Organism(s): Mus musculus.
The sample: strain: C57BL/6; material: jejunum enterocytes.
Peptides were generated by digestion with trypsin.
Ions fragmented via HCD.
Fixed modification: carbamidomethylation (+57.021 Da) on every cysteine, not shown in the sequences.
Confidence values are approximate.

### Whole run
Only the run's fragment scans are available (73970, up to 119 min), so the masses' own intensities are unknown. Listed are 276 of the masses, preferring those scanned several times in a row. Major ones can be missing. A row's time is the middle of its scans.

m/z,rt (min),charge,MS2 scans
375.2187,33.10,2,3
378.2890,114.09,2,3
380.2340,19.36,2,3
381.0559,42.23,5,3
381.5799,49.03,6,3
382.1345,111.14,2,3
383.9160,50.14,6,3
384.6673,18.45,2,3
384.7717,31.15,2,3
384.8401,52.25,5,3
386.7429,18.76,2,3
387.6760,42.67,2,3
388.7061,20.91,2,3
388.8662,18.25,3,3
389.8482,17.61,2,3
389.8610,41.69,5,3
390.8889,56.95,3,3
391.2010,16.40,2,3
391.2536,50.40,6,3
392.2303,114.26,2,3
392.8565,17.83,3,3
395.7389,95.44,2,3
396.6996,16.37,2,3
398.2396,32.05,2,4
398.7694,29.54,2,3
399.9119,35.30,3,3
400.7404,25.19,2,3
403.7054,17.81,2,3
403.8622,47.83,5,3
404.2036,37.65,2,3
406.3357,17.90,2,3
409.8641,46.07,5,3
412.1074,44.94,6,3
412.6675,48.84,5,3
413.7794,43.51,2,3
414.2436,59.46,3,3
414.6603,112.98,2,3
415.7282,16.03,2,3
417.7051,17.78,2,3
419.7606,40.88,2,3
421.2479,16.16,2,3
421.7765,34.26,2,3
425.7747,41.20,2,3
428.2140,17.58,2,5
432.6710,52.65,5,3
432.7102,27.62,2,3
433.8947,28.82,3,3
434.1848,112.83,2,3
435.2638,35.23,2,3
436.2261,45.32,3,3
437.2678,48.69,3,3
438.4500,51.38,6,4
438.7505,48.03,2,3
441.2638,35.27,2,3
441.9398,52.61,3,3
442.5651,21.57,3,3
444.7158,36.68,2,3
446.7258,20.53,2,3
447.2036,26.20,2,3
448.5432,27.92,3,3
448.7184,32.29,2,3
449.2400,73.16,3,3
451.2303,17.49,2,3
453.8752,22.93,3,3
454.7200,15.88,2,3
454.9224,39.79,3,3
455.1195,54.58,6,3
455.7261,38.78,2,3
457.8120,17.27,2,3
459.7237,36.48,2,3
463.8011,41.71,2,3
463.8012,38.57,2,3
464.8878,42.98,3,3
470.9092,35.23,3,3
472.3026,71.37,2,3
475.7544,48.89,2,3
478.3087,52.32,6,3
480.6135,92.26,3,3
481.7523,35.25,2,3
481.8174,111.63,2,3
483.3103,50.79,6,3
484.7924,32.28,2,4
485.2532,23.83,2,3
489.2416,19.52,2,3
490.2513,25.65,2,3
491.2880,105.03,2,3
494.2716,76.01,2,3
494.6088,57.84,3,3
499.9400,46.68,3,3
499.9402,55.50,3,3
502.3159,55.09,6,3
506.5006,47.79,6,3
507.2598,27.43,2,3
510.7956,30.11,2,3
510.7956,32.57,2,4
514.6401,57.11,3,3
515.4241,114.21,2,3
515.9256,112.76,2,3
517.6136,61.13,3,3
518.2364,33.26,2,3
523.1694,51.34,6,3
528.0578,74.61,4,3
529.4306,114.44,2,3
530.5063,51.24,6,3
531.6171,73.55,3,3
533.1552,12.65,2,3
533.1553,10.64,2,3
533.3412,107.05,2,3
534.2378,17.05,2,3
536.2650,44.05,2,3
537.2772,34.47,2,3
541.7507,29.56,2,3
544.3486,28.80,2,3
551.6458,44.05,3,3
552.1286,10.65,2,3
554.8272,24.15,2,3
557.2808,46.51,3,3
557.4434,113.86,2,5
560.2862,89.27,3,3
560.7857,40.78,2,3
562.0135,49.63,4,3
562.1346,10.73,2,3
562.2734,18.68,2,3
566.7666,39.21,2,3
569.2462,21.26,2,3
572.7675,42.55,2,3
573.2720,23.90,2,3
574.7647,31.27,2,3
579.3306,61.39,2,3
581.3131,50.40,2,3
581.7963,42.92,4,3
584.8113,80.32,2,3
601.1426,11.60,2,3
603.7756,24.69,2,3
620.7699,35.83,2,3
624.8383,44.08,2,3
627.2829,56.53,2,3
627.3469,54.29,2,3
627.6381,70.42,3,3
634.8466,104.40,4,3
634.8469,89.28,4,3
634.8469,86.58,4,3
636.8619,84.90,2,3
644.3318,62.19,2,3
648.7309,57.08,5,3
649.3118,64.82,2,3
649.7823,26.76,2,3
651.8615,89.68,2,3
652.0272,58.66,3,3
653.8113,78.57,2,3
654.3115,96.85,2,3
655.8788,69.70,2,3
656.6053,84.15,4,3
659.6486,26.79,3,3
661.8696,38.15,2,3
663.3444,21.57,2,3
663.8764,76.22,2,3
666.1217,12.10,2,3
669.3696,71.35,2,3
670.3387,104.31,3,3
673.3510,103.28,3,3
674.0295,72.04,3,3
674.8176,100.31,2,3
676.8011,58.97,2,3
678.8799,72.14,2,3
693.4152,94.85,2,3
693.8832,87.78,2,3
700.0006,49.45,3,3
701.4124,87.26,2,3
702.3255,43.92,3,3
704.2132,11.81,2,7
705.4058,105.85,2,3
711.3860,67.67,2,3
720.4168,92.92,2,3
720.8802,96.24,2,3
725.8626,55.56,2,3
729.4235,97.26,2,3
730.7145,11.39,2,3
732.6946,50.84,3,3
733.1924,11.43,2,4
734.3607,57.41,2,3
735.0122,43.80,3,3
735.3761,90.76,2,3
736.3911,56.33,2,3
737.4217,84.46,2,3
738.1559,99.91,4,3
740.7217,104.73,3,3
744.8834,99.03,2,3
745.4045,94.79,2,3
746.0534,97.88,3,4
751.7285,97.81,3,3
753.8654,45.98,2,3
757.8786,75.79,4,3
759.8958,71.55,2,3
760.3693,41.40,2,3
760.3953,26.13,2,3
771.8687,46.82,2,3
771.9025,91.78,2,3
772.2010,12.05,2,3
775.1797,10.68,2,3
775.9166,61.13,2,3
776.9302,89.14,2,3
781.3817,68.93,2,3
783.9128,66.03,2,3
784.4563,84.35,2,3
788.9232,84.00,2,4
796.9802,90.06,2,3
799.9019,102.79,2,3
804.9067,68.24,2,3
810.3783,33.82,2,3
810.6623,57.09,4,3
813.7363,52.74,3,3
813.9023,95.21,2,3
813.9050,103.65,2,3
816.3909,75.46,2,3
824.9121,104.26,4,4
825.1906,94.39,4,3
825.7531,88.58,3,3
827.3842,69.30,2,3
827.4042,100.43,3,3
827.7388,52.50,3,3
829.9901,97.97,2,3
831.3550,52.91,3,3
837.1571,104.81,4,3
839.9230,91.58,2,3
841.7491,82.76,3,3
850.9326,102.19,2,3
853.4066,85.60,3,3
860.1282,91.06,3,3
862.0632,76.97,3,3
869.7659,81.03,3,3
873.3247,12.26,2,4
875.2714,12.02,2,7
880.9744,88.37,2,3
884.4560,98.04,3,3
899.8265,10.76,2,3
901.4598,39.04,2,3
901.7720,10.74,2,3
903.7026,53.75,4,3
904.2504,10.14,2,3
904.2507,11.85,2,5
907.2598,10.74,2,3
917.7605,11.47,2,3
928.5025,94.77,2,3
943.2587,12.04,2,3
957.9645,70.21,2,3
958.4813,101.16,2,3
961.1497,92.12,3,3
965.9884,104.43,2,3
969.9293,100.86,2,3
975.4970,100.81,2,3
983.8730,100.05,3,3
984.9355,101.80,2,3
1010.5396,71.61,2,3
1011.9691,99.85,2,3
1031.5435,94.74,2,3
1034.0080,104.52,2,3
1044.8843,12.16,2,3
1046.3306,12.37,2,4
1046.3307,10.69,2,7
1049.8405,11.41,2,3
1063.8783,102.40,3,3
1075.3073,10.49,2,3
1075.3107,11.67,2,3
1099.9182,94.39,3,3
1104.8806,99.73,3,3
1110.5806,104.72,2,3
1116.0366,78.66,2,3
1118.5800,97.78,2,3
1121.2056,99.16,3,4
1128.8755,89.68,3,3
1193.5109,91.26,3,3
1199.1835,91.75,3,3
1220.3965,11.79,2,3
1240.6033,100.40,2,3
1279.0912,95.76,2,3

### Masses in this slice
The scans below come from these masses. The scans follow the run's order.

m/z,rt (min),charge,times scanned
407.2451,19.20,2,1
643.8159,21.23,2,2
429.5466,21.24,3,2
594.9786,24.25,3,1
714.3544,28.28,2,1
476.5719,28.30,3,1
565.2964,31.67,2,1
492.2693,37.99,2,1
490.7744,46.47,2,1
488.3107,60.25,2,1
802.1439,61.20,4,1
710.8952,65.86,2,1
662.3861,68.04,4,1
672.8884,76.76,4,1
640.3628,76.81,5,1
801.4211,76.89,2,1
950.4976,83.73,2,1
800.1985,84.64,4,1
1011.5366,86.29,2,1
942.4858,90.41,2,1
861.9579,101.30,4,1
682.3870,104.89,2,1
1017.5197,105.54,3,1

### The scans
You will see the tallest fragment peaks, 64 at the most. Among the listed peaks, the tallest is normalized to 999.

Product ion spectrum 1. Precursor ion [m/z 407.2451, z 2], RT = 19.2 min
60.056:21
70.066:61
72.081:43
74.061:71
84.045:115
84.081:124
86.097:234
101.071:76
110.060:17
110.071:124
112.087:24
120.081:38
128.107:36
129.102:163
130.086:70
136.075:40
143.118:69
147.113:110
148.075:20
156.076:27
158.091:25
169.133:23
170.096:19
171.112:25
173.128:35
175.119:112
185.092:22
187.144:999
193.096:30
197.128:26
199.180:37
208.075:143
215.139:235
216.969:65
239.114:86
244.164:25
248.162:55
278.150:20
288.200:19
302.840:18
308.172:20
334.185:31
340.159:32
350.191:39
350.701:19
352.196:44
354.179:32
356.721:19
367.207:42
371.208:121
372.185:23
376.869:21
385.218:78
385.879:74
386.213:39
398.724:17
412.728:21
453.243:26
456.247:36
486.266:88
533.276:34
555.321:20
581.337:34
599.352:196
Peptide matches:
1) TLITHTK (confidence 0.99)
Ion assignments: 74.06 -> a1+, 84.08 -> immonium K-NH3, 86.10 -> immonium L/I, 110.07 -> immonium H, 129.10 -> y1-H2O+, 130.09 -> y1-NH3+, 147.11 -> y1+, 187.14 -> a2+, 197.13 -> b2-H2O+, 215.14 -> b2+, 239.11 -> internal TH, 248.16 -> y2+, 334.19 -> internal ITH-H2O, 340.16 -> internal THT, 352.20 -> internal ITH, 356.72 -> y6++, 367.21 -> y3-H2O+, 385.22 -> y3+, 453.24 -> internal ITHT, 486.27 -> y4+, 581.34 -> y5-H2O+, 599.35 -> y5+

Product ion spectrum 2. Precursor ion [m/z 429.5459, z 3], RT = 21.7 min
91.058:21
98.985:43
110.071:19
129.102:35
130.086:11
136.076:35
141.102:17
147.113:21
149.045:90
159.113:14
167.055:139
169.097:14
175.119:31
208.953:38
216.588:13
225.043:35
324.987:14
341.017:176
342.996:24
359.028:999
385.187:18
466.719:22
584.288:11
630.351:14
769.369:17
Peptide matches:
1) APSVYGGAGGHGTR (confidence 0.90)
Ion assignments: 110.07 -> immonium H, 136.08 -> immonium Y, 141.10 -> a2+, 169.10 -> b2+, 175.12 -> y1+, 385.19 -> y9++, 466.72 -> y10++, 584.29 -> y6+, 769.37 -> y9+

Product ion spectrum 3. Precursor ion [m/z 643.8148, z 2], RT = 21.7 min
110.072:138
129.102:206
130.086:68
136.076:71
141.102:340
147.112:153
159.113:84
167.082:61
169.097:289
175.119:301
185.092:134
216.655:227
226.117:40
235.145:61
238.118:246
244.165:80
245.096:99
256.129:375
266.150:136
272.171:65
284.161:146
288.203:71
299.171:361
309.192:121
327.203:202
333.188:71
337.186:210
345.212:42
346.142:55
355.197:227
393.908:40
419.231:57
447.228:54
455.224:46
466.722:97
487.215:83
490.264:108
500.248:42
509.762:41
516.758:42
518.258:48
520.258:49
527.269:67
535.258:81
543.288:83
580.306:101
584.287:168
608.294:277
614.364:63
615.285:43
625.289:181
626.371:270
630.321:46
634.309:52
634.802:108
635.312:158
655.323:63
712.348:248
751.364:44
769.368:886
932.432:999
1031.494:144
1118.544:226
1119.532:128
The same neutral mass as scan 2, at another charge and at about the same time. Shared peaks include that scan's b2+, y1+, y6+, y9+ and y10++.
Peptide matches:
1) APSVYGGAGGHGTR (confidence 0.99)
Ion assignments: 110.07 -> immonium H, 136.08 -> immonium Y, 141.10 -> a2+, 167.08 -> internal PS-H2O, 169.10 -> b2+, 175.12 -> y1+, 185.09 -> internal PS, 238.12 -> b3-H2O+, 256.13 -> b3+, 266.15 -> internal PSV-H2O, 284.16 -> internal PSV, 327.20 -> a4+, 333.19 -> y3+, 337.19 -> b4-H2O+, 355.20 -> b4+, 466.72 -> y10++, 490.26 -> a5+, 500.25 -> b5-H2O+, 518.26 -> b5+, 527.27 -> y5+, 584.29 -> y6+, 608.29 -> y13++, 634.80 -> prec-H2O++, 655.32 -> y7+, 712.35 -> y8+, 751.36 -> y9-H2O+, 769.37 -> y9+, 932.43 -> y10+, 1031.49 -> y11+, 1118.54 -> y12+

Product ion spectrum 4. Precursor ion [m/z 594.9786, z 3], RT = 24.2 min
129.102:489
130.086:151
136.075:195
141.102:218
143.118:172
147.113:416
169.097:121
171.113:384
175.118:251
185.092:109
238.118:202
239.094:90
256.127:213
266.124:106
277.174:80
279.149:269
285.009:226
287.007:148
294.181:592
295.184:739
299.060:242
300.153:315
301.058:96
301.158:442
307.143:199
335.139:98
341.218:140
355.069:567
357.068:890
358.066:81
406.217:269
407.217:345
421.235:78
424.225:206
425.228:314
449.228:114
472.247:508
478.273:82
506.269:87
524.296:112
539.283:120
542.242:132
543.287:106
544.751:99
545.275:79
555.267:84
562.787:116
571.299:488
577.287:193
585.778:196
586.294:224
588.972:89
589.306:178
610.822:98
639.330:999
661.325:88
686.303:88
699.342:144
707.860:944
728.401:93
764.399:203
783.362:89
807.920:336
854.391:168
Peptide matches:
1) APSIHGGSGGR[Methyl]GVSVSSTR (confidence 0.30)
Ion assignments: 141.10 -> a2+, 169.10 -> b2+, 175.12 -> y1+, 238.12 -> b3-H2O+, 256.13 -> b3+, 478.27 -> a5+, 506.27 -> b5+, 545.28 -> b6-H2O+, 571.30 -> y18+++, 588.97 -> prec-H2O+++, 589.31 -> prec-NH3+++, 610.82 -> y13++, 639.33 -> y14++, 699.34 -> y15-NH3++, 707.86 -> y15++, 764.40 -> y16++, 807.92 -> y17++

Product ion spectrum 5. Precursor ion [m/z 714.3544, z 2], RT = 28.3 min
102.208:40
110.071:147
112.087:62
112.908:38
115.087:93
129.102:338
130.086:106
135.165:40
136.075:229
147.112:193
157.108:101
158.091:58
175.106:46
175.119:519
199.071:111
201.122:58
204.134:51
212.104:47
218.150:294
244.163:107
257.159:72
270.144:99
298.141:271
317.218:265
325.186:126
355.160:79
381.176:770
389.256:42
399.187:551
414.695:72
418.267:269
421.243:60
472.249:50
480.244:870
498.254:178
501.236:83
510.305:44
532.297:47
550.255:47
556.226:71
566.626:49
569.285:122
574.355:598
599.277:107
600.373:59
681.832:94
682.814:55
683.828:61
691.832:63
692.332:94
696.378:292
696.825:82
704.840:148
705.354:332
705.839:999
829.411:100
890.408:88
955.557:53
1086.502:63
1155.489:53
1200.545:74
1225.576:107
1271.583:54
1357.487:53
Peptide matches:
1) RANGAEYQTYVR (confidence 0.99)
Ion assignments: 112.09 -> immonium R-NH3, 136.08 -> immonium Y, 157.11 -> y1-H2O+, 158.09 -> y1-NH3+, 175.12 -> y1+, 257.16 -> y2-NH3+, 599.28 -> b6+, 705.35 -> prec-H2O++, 705.84 -> prec-NH3++, 829.41 -> y6+, 890.41 -> b8+, 1086.50 -> y9+, 1200.55 -> y10+, 1271.58 -> y11+

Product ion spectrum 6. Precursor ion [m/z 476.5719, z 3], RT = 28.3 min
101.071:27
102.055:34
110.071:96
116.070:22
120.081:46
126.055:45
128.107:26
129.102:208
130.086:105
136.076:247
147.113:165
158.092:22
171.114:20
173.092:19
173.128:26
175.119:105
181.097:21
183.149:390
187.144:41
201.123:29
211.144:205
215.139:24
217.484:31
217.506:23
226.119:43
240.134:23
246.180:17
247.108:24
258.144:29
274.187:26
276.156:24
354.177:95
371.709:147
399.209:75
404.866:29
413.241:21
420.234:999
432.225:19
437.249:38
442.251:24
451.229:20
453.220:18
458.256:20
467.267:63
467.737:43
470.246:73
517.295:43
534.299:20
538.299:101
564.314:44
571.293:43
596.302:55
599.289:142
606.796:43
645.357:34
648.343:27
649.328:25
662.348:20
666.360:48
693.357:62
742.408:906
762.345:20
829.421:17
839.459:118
The same neutral mass as scan 5, at another charge and at about the same time. Shared peaks include scan 5's b6+, y1+ and y6+.
Peptide matches:
1) RANGAEYQTYVR (confidence 0.99)
Ion assignments: 101.07 -> immonium Q, 102.06 -> immonium E, 136.08 -> immonium Y, 158.09 -> y1-NH3+, 175.12 -> y1+, 274.19 -> y2+, 399.21 -> b4+, 437.25 -> y3+, 442.25 -> a5+, 453.22 -> b5-NH3+, 470.25 -> b5+, 538.30 -> y4+, 571.29 -> a6+, 599.29 -> b6+, 648.34 -> y5-H2O+, 649.33 -> y5-NH3+, 666.36 -> y5+, 762.35 -> b7+, 829.42 -> y6+

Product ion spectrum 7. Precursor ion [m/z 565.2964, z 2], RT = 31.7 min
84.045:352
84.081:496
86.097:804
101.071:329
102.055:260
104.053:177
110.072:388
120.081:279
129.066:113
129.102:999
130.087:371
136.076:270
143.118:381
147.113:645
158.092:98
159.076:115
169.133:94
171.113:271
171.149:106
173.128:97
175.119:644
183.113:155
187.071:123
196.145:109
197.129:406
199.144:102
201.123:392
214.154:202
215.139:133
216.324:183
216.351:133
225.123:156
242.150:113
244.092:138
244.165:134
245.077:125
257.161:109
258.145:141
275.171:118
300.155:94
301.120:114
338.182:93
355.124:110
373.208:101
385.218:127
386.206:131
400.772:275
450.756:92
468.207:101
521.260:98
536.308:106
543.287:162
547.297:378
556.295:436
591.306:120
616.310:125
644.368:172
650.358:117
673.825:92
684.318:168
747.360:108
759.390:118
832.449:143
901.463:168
Peptide matches:
1) QLEDQLQQK (confidence 0.99)
Ion assignments: 84.05 -> immonium E-H2O, 84.08 -> immonium K-NH3, 86.10 -> immonium L/I, 101.07 -> a1+, 102.06 -> immonium E, 129.10 -> y1-H2O+, 130.09 -> y1-NH3+, 147.11 -> y1+, 214.15 -> a2+, 225.12 -> b2-NH3+, 242.15 -> b2+, 257.16 -> y2-H2O+, 258.15 -> y2-NH3+, 275.17 -> y2+, 385.22 -> y3-H2O+, 386.21 -> y3-NH3+, 468.21 -> b4-H2O+, 556.30 -> prec-H2O++, 644.37 -> y5+

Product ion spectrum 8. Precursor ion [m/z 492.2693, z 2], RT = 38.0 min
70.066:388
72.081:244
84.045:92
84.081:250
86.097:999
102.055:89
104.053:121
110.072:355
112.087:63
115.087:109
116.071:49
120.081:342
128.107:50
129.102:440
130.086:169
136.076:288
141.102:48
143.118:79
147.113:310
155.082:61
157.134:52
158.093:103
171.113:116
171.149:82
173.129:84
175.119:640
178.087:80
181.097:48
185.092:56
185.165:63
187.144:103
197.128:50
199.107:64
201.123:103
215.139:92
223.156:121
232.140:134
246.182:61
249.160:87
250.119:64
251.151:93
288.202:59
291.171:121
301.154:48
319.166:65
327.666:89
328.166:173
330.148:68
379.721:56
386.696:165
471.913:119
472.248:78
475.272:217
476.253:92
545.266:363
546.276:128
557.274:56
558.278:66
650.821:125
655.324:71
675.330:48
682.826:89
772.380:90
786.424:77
Peptide matches: no confident match

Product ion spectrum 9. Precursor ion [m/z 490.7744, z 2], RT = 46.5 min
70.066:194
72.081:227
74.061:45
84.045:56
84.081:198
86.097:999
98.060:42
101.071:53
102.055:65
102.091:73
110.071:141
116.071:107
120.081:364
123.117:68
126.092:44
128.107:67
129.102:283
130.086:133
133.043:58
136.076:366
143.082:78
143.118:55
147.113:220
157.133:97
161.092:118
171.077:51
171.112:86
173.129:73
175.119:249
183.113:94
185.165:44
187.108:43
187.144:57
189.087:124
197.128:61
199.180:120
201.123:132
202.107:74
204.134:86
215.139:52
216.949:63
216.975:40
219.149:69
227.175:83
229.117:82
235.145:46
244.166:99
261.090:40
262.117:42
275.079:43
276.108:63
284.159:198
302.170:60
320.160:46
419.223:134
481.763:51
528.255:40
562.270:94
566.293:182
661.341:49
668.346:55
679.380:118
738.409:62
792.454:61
Peptide matches:
1) STLLFSQGK (confidence 0.99)
Ion assignments: 74.06 -> immonium T, 84.05 -> immonium Q-NH3, 84.08 -> immonium K-NH3, 86.10 -> immonium L/I, 101.07 -> immonium Q, 120.08 -> immonium F, 129.10 -> y1-H2O+, 130.09 -> y1-NH3+, 147.11 -> y1+, 161.09 -> a2+, 171.08 -> b2-H2O+, 187.11 -> y2-NH3+, 187.14 -> internal TL-CO, 189.09 -> b2+, 197.13 -> internal TL-H2O, 199.18 -> internal LL-CO, 204.13 -> y2+, 215.14 -> internal TL, 227.18 -> internal LL, 284.16 -> b3-H2O+, 302.17 -> b3+, 419.22 -> y4+, 481.76 -> prec-H2O++, 566.29 -> y5+, 679.38 -> y6+, 792.45 -> y7+

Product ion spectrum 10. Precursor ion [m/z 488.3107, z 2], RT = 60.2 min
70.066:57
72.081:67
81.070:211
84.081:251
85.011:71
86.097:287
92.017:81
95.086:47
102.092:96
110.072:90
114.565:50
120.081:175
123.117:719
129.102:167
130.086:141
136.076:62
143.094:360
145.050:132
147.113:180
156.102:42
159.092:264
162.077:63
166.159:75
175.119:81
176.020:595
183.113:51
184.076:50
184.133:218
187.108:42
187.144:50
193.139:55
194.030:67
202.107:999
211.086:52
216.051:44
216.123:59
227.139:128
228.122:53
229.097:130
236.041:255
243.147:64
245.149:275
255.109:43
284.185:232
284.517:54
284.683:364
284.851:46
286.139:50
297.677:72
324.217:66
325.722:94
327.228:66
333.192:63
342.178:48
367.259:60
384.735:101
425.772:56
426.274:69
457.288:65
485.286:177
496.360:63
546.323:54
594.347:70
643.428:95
Peptide matches:
1) RLIIFWK (confidence 0.90)
Ion assignments: 84.08 -> immonium K-NH3, 86.10 -> immonium L/I, 120.08 -> immonium F, 129.10 -> y1-H2O+, 130.09 -> y1-NH3+, 147.11 -> y1+, 159.09 -> immonium W, 333.19 -> y2+, 496.36 -> b4+, 643.43 -> b5+

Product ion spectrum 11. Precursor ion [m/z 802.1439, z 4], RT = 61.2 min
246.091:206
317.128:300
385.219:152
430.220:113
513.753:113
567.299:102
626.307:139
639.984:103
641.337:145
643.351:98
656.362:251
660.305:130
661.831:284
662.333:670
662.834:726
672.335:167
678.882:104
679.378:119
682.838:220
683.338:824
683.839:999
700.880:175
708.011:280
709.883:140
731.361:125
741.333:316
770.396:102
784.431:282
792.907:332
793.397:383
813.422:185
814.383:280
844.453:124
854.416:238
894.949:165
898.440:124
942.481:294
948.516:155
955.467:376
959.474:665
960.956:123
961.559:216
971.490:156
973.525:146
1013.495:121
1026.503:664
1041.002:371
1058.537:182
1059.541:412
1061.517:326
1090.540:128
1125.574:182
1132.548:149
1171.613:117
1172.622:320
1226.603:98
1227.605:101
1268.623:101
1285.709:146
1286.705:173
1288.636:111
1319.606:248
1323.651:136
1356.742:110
Peptide matches:
1) RLDHYEKPELSLGSYEYVATLDYCRK (confidence 0.99)
Ion assignments: 385.22 -> b3+, 430.22 -> y10+++, 513.75 -> y8++, 626.31 -> y4+, 639.98 -> b16+++, 641.34 -> b10++, 741.33 -> y5+, 813.42 -> b14++, 814.38 -> b6+, 854.42 -> y6+, 894.95 -> b15++, 942.48 -> b7+, 955.47 -> y7+, 959.47 -> b16++, 1026.50 -> y8+, 1041.00 -> b17++, 1090.54 -> b18++, 1125.57 -> y9+, 1132.55 -> y19++, 1288.64 -> y10+

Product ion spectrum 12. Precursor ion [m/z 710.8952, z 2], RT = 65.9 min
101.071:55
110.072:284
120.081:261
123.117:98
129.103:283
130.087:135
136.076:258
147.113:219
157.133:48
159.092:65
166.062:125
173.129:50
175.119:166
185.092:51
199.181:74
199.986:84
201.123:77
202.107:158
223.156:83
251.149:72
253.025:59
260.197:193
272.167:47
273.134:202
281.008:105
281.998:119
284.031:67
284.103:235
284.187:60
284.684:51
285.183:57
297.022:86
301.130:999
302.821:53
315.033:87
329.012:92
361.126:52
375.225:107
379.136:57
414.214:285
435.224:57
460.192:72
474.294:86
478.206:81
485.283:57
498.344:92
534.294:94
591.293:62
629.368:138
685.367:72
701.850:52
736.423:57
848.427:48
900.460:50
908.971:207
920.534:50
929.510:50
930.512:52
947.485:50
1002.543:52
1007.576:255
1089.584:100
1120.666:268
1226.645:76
Peptide matches:
1) YHISALYVVDLK (confidence 0.99)
Ion assignments: 110.07 -> immonium H, 129.10 -> y1-H2O+, 130.09 -> y1-NH3+, 136.08 -> immonium Y, 147.11 -> y1+, 173.13 -> internal IS-CO, 201.12 -> internal IS, 223.16 -> internal HI-CO, 251.15 -> internal HI, 260.20 -> y2+, 273.13 -> a2+, 301.13 -> b2+, 375.23 -> y3+, 414.21 -> b3+, 435.22 -> internal SALY, 474.29 -> y4+, 629.37 -> y11++, 685.37 -> b6+, 736.42 -> y6+, 848.43 -> b7+, 920.53 -> y8+, 1007.58 -> y9+, 1120.67 -> y10+

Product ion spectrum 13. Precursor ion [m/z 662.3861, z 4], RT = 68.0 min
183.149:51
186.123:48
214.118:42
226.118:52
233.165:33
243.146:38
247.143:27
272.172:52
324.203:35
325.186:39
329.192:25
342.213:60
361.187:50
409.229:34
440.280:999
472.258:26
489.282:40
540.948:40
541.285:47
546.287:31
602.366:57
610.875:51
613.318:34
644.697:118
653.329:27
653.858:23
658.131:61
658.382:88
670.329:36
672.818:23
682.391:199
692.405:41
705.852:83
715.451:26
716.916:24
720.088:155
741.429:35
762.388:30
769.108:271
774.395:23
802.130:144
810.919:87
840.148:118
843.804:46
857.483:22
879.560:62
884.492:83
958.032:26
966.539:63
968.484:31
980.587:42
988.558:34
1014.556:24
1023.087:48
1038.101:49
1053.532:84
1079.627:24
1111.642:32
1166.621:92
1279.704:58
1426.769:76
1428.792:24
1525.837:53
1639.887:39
Peptide matches:
1) KNVFIIGATNRPDIIDPAILRPGR (confidence 0.90)
Ion assignments: 186.12 -> internal NV-CO, 214.12 -> internal NV, 226.12 -> b2-NH3+, 243.15 -> b2+, 247.14 -> internal VF, 324.20 -> b3-H2O+, 325.19 -> b3-NH3+, 329.19 -> y3+, 342.21 -> b3+, 361.19 -> internal NVF, 440.28 -> y8++, 472.26 -> b4-NH3+, 489.28 -> b4+, 602.37 -> b5+, 610.88 -> y11++, 644.70 -> y18+++, 658.13 -> prec-NH3++++, 658.38 -> prec-NH3++++ isotope, 682.39 -> y19+++, 715.45 -> b6+, 716.92 -> y13++, 720.09 -> y20+++, 769.11 -> y21+++, 802.13 -> y22+++, 840.15 -> y23+++, 879.56 -> y8+, 884.49 -> b16++, 958.03 -> y18-NH3++, 966.54 -> y18++, 1023.09 -> y19++, 1079.63 -> y20++, 1426.77 -> b13+

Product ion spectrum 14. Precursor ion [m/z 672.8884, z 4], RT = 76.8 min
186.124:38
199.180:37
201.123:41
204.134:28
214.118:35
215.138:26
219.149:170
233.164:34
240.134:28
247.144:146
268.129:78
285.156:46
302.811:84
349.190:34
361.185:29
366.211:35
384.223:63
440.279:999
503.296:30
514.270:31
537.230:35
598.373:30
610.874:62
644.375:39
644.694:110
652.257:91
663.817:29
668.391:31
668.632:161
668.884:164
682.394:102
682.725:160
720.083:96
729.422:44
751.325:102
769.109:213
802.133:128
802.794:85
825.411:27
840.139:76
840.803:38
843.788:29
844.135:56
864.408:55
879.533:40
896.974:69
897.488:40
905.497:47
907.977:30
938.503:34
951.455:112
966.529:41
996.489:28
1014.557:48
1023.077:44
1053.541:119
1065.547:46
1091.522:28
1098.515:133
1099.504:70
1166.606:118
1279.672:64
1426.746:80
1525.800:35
Peptide matches:
1) [Acetyl]-KNVFIIGATNRPDIIDPAILRPGR (confidence 0.30)
2) K[Acetyl]NVFIIGATNRPDIIDPAILRPGR (confidence 0.05)
Positional isomers that this scan does not fully resolve.
Ion assignments (first sequence): 186.12 -> internal NV-CO, 214.12 -> internal NV, 219.15 -> internal VF-CO, 247.14 -> internal VF, 268.13 -> b2-NH3+, 285.16 -> b2+, 361.19 -> internal NVF, 366.21 -> b3-H2O+, 384.22 -> b3+, 440.28 -> y8++, 514.27 -> b4-NH3+, 598.37 -> y5+, 610.87 -> y11++, 644.38 -> b5+, 644.69 -> y18+++, 668.39 -> y12++, 668.63 -> prec-NH3++++, 668.88 -> b12-NH3++, 682.39 -> y19+++, 682.73 -> y19+++ isotope, 720.08 -> y20+++, 769.11 -> y21+++, 802.13 -> y22+++, 840.14 -> y23+++, 896.97 -> b16-NH3++, 905.50 -> b16++, 966.53 -> y18++, 1014.56 -> y19-NH3++, 1023.08 -> y19++

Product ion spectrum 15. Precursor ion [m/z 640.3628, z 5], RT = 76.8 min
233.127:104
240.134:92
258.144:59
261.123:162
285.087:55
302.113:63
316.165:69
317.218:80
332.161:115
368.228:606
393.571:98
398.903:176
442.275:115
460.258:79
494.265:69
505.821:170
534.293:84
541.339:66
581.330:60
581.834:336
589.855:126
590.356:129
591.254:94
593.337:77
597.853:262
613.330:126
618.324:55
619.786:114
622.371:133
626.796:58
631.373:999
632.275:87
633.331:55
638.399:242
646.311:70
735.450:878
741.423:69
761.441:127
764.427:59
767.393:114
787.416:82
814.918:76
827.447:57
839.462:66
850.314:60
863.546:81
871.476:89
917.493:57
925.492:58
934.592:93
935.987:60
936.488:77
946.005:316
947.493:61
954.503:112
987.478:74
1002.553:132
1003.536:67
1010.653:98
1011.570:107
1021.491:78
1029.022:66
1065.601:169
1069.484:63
Peptide matches:
1) GSLIHMKDLDVGVHSFLGIPFAKPPVGPLR (confidence 0.65)
2) GKFVHLTDIKAGAHNFLGIPFAKPPVGPLR (confidence 0.25)
Another sequence also explains some of the peaks.
Ion assignments (first sequence): 240.13 -> b3-H2O+, 258.14 -> b3+, 316.17 -> internal PFA, 368.23 -> y7++, 393.57 -> y11+++, 442.28 -> y4+, 541.34 -> y5+, 589.86 -> y11++, 590.36 -> y11++ isotope, 638.40 -> y6+, 735.45 -> y7+, 863.55 -> y8+, 925.49 -> b17++, 934.59 -> y9+

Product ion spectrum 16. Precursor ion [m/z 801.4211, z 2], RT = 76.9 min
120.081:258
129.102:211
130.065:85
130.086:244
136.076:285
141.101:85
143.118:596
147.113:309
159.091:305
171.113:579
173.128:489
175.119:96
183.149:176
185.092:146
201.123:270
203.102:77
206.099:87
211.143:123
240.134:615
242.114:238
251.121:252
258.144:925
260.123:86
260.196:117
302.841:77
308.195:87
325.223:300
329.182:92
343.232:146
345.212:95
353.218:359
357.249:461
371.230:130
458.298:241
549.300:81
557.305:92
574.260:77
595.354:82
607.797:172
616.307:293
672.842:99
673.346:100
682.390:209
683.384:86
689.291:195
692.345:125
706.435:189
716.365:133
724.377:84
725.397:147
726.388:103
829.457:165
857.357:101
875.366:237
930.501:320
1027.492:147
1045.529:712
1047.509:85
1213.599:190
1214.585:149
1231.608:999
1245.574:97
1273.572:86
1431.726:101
Peptide matches:
1) GLSIWDTFSHTPLK (confidence 0.99)
Ion assignments: 120.08 -> immonium F, 129.10 -> y1-H2O+, 130.09 -> y1-NH3+, 143.12 -> a2+, 147.11 -> y1+, 159.09 -> immonium W, 171.11 -> b2+, 173.13 -> internal LS-CO, 183.15 -> internal PL-CO, 201.12 -> internal LS, 211.14 -> internal PL, 240.13 -> b3-H2O+, 258.14 -> b3+, 260.20 -> y2+, 343.23 -> a4+, 353.22 -> b4-H2O+, 357.25 -> y3+, 371.23 -> b4+, 458.30 -> y4+, 557.31 -> b5+, 595.35 -> y5+, 607.80 -> y10-NH3++, 616.31 -> y10++, 682.39 -> y6+, 716.37 -> y12++, 829.46 -> y7+, 930.50 -> y8+, 1045.53 -> y9+, 1213.60 -> y10-H2O+, 1214.59 -> y10-NH3+, 1231.61 -> y10+, 1431.73 -> y12+

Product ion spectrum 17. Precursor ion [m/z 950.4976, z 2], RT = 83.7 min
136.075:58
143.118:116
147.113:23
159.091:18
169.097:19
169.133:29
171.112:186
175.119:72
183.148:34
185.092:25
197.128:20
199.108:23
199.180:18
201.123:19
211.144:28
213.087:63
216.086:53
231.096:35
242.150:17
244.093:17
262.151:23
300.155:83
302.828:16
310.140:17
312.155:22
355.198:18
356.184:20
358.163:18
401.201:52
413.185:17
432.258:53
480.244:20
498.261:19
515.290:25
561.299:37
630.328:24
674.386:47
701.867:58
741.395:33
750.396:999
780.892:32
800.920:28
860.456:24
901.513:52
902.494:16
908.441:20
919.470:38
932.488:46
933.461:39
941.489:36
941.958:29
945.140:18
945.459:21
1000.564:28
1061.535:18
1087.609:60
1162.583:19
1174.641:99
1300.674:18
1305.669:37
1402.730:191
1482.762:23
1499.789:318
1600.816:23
Peptide matches:
1) AVETPPMSSVNLLEGLSR (confidence 0.99)
Ion assignments: 143.12 -> a2+, 171.11 -> b2+, 175.12 -> y1+, 199.11 -> internal TP, 201.12 -> internal LS, 213.09 -> internal ET-H2O, 231.10 -> internal ET, 262.15 -> y2+, 300.16 -> b3+, 401.20 -> b4+, 413.19 -> internal PPMS, 432.26 -> y4+, 480.24 -> b5-H2O+, 498.26 -> b5+, 561.30 -> y5+, 674.39 -> y6+, 701.87 -> y13++, 741.40 -> y14-H2O++, 750.40 -> y14++, 800.92 -> y15++, 901.51 -> y8+, 941.49 -> prec-H2O++, 1000.56 -> y9+, 1087.61 -> y10+, 1174.64 -> y11+, 1305.67 -> y12+, 1402.73 -> y13+, 1482.76 -> y14-NH3+, 1499.79 -> y14+, 1600.82 -> y15+

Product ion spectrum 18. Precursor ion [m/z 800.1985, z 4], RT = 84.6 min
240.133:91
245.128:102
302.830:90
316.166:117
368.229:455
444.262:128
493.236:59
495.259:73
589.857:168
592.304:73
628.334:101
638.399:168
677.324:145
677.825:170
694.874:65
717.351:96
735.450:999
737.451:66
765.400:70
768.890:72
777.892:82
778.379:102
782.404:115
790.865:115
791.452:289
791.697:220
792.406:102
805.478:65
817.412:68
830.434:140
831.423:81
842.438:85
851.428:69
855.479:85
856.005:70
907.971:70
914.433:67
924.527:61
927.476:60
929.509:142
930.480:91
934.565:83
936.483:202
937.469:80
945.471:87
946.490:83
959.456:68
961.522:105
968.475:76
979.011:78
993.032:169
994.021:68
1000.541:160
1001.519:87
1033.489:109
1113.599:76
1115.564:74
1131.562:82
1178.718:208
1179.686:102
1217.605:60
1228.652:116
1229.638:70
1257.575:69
Peptide matches:
1) GSLIHMKDLDVGVHSFLGIPFAKPPVGPLR (confidence 0.60)
Ion assignments: 240.13 -> b3-H2O+, 316.17 -> internal PFA, 368.23 -> y7++, 444.26 -> internal PFAK, 589.86 -> y11++, 638.40 -> y6+, 735.45 -> y7+, 1178.72 -> y11+

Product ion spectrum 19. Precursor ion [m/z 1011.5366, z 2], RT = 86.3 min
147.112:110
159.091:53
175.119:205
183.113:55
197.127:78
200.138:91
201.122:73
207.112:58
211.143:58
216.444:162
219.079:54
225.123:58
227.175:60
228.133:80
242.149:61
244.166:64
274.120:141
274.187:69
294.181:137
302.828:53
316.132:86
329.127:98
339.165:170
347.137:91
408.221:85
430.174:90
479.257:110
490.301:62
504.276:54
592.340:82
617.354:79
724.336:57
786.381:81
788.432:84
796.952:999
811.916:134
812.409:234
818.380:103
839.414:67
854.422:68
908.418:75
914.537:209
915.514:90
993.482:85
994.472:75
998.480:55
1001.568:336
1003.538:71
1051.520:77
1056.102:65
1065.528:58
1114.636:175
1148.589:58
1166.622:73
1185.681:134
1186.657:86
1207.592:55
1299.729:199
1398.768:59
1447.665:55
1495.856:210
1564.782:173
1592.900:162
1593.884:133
Peptide matches:
1) [Acetyl]-LCNPPVNAISPTVITEVR (confidence 0.85)
Ion assignments: 175.12 -> y1+, 183.11 -> internal IS-H2O, 197.13 -> internal PV, 201.12 -> internal IS, 274.19 -> y2+, 294.18 -> internal PPV, 316.13 -> b2+, 408.22 -> internal NPPV, 430.17 -> b3+, 479.26 -> internal PPVNA, 504.28 -> y4+, 592.34 -> internal PPVNAI, 617.35 -> y5+, 788.43 -> y15-NH3++, 796.95 -> y15++, 908.42 -> b8+, 914.54 -> y8+, 1001.57 -> y9+, 1114.64 -> y10+, 1185.68 -> y11+, 1299.73 -> y12+, 1398.77 -> y13+, 1495.86 -> y14+, 1592.90 -> y15+

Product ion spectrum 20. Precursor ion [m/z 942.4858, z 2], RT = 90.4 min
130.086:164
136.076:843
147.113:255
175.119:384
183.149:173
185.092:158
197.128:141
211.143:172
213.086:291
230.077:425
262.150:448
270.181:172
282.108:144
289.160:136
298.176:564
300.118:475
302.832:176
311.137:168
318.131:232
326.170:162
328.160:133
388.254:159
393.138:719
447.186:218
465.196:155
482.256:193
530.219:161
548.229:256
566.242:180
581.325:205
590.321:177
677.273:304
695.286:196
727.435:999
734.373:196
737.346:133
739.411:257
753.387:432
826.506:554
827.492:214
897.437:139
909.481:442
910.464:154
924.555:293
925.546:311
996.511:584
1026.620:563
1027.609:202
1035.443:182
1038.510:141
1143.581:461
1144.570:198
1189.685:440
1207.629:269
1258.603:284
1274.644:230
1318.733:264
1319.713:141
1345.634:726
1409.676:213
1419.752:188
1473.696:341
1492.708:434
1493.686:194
Peptide matches:
1) [Acetyl]-TSSFTEYTVVPEIAAVK (confidence 0.90)
Ion assignments: 130.09 -> y1-NH3+, 136.08 -> immonium Y, 147.11 -> y1+, 213.09 -> b2-H2O+, 300.12 -> b3-H2O+, 318.13 -> b3+, 326.17 -> internal VPE, 388.25 -> y4+, 447.19 -> b4-H2O+, 465.20 -> b4+, 548.23 -> b5-H2O+, 566.24 -> b5+, 581.33 -> internal PEIAAV, 677.27 -> b6-H2O+, 695.29 -> b6+, 727.44 -> y7+, 826.51 -> y8+, 1026.62 -> y10+, 1189.69 -> y11+, 1318.73 -> y12+, 1419.75 -> y13+

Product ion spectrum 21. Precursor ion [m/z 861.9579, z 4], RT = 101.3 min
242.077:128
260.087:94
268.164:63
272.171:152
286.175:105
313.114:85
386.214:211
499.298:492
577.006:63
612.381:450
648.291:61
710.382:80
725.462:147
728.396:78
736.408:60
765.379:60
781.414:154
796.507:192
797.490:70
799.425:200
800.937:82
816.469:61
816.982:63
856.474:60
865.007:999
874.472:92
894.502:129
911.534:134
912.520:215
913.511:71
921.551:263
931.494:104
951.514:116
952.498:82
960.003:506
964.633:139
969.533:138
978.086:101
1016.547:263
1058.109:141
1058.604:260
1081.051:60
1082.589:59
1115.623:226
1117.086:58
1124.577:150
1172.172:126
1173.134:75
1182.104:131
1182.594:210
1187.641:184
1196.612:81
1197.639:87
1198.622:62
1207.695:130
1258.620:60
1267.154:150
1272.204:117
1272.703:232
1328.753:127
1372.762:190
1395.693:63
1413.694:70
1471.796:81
Peptide matches:
1) LATLGGSQALGLDSEIGNFEVGKEFDALLINPR (confidence 0.99)
Ion assignments: 268.16 -> b3-H2O+, 272.17 -> y2+, 286.18 -> b3+, 386.21 -> y3+, 499.30 -> y4+, 612.38 -> y5+, 710.38 -> b8-H2O+, 725.46 -> y6+, 728.40 -> b8+, 736.41 -> y13++, 781.41 -> b9-H2O+, 796.51 -> y7+, 799.43 -> b9+, 800.94 -> y14++, 874.47 -> y15++, 894.50 -> b10-H2O+, 911.53 -> y8+, 912.52 -> b10+, 931.49 -> y16++, 951.51 -> b11-H2O+, 952.50 -> b11-NH3+, 960.00 -> y17++, 969.53 -> b11+, 1016.55 -> y18++, 1058.60 -> y9+, 1081.05 -> y19++, 1124.58 -> y20++, 1182.10 -> y21++, 1187.64 -> y10+, 1197.64 -> b13+, 1258.62 -> b25-H2O++, 1267.15 -> y23++, 1372.76 -> y12+, 1395.69 -> b15-H2O+, 1413.69 -> b15+

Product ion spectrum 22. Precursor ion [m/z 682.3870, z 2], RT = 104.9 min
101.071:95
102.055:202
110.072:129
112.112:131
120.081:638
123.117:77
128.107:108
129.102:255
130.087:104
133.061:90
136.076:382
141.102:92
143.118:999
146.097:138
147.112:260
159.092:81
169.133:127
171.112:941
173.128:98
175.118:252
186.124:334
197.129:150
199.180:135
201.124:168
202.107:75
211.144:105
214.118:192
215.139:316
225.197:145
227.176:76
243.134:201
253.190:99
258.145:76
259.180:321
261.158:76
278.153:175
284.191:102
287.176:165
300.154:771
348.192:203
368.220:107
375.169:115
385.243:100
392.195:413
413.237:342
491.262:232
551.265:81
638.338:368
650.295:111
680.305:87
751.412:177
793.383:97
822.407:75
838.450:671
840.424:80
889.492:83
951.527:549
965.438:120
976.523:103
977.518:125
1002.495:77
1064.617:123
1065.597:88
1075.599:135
Peptide matches:
1) GLEILSLFVNMK (confidence 0.99)
Ion assignments: 102.06 -> immonium E, 120.08 -> immonium F, 129.10 -> y1-H2O+, 130.09 -> y1-NH3+, 143.12 -> a2+, 147.11 -> y1+, 171.11 -> b2+, 173.13 -> internal LS-CO, 186.12 -> internal VN-CO, 199.18 -> internal IL-CO, 201.12 -> internal LS, 214.12 -> internal VN, 215.14 -> internal LE-CO, 227.18 -> internal IL, 243.13 -> internal LE, 261.16 -> internal LF, 278.15 -> y2+, 300.15 -> b3+, 348.19 -> internal SLF, 375.17 -> y3-NH3+, 385.24 -> a4+, 392.20 -> y3+, 413.24 -> b4+, 491.26 -> y4+, 638.34 -> y5+, 751.41 -> y6+, 838.45 -> y7+, 951.53 -> y8+, 1064.62 -> y9+

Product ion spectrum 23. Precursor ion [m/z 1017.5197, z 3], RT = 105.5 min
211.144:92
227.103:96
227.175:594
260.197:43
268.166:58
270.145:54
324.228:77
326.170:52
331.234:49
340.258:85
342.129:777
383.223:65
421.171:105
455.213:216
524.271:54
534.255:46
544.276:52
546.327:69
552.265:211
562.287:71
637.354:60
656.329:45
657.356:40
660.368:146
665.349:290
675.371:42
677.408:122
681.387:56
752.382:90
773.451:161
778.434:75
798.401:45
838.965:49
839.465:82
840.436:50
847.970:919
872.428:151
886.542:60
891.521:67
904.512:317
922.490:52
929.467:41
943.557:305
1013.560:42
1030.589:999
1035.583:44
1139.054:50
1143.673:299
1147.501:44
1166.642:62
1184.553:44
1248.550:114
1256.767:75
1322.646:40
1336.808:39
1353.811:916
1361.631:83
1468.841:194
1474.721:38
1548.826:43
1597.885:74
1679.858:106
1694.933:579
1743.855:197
Peptide matches:
1) LTAFELVYEQIPATLITDSM[Oxidation]AAAAMAHR (confidence 0.90)
Ion assignments: 268.17 -> b3-H2O+, 544.28 -> b5-H2O+, 562.29 -> b5+, 656.33 -> y6+, 657.36 -> b6-H2O+, 675.37 -> b6+, 798.40 -> y8+, 840.44 -> y17-CH4SO++, 872.43 -> y17++, 1139.05 -> y21++, 1147.50 -> y11+, 1184.55 -> y12-CH4SO+, 1248.55 -> y12+, 1361.63 -> y13+, 1474.72 -> y14+, 1679.86 -> y17-CH4SO+, 1743.86 -> y17+
Likely interfering peptide: LLLPEDPLISGLLNSQALK, charge 2, m/z 1017.60; its peaks: 227.18 -> b2+, 260.20 -> y2+, 331.23 -> y3+, 340.26 -> b3+, 546.33 -> y5+, 660.37 -> y6+, 773.45 -> y7+, 778.43 -> b7+, 886.54 -> y8+, 891.52 -> b8+, 943.56 -> y9+, 1030.59 -> y10+, 1143.67 -> y11+, 1353.81 -> y13+, 1468.84 -> y14+, 1597.89 -> y15+, 1694.93 -> y16+

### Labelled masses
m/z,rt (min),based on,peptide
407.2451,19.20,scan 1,TLITHTK
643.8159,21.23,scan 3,APSVYGGAGGHGTR
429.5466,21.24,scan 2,APSVYGGAGGHGTR
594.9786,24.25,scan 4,APSIHGGSGGR[Methyl]GVSVSSTR (only a guess)
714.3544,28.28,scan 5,RANGAEYQTYVR
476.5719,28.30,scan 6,RANGAEYQTYVR
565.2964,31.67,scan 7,QLEDQLQQK
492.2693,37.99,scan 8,unassigned
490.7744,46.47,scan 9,STLLFSQGK
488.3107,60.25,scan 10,RLIIFWK
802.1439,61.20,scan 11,RLDHYEKPELSLGSYEYVATLDYCRK
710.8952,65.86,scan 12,YHISALYVVDLK
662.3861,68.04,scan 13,KNVFIIGATNRPDIIDPAILRPGR
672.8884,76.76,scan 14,[Acetyl]-KNVFIIGATNRPDIIDPAILRPGR (only a guess)
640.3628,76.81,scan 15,GSLIHMKDLDVGVHSFLGIPFAKPPVGPLR (uncertain)
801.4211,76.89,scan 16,GLSIWDTFSHTPLK
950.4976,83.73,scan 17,AVETPPMSSVNLLEGLSR
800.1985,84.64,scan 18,GSLIHMKDLDVGVHSFLGIPFAKPPVGPLR (uncertain)
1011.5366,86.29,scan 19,[Acetyl]-LCNPPVNAISPTVITEVR
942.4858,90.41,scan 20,[Acetyl]-TSSFTEYTVVPEIAAVK
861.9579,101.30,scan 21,LATLGGSQALGLDSEIGNFEVGKEFDALLINPR
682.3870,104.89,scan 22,GLEILSLFVNMK
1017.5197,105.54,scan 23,LTAFELVYEQIPATLITDSM[Oxidation]AAAAMAHR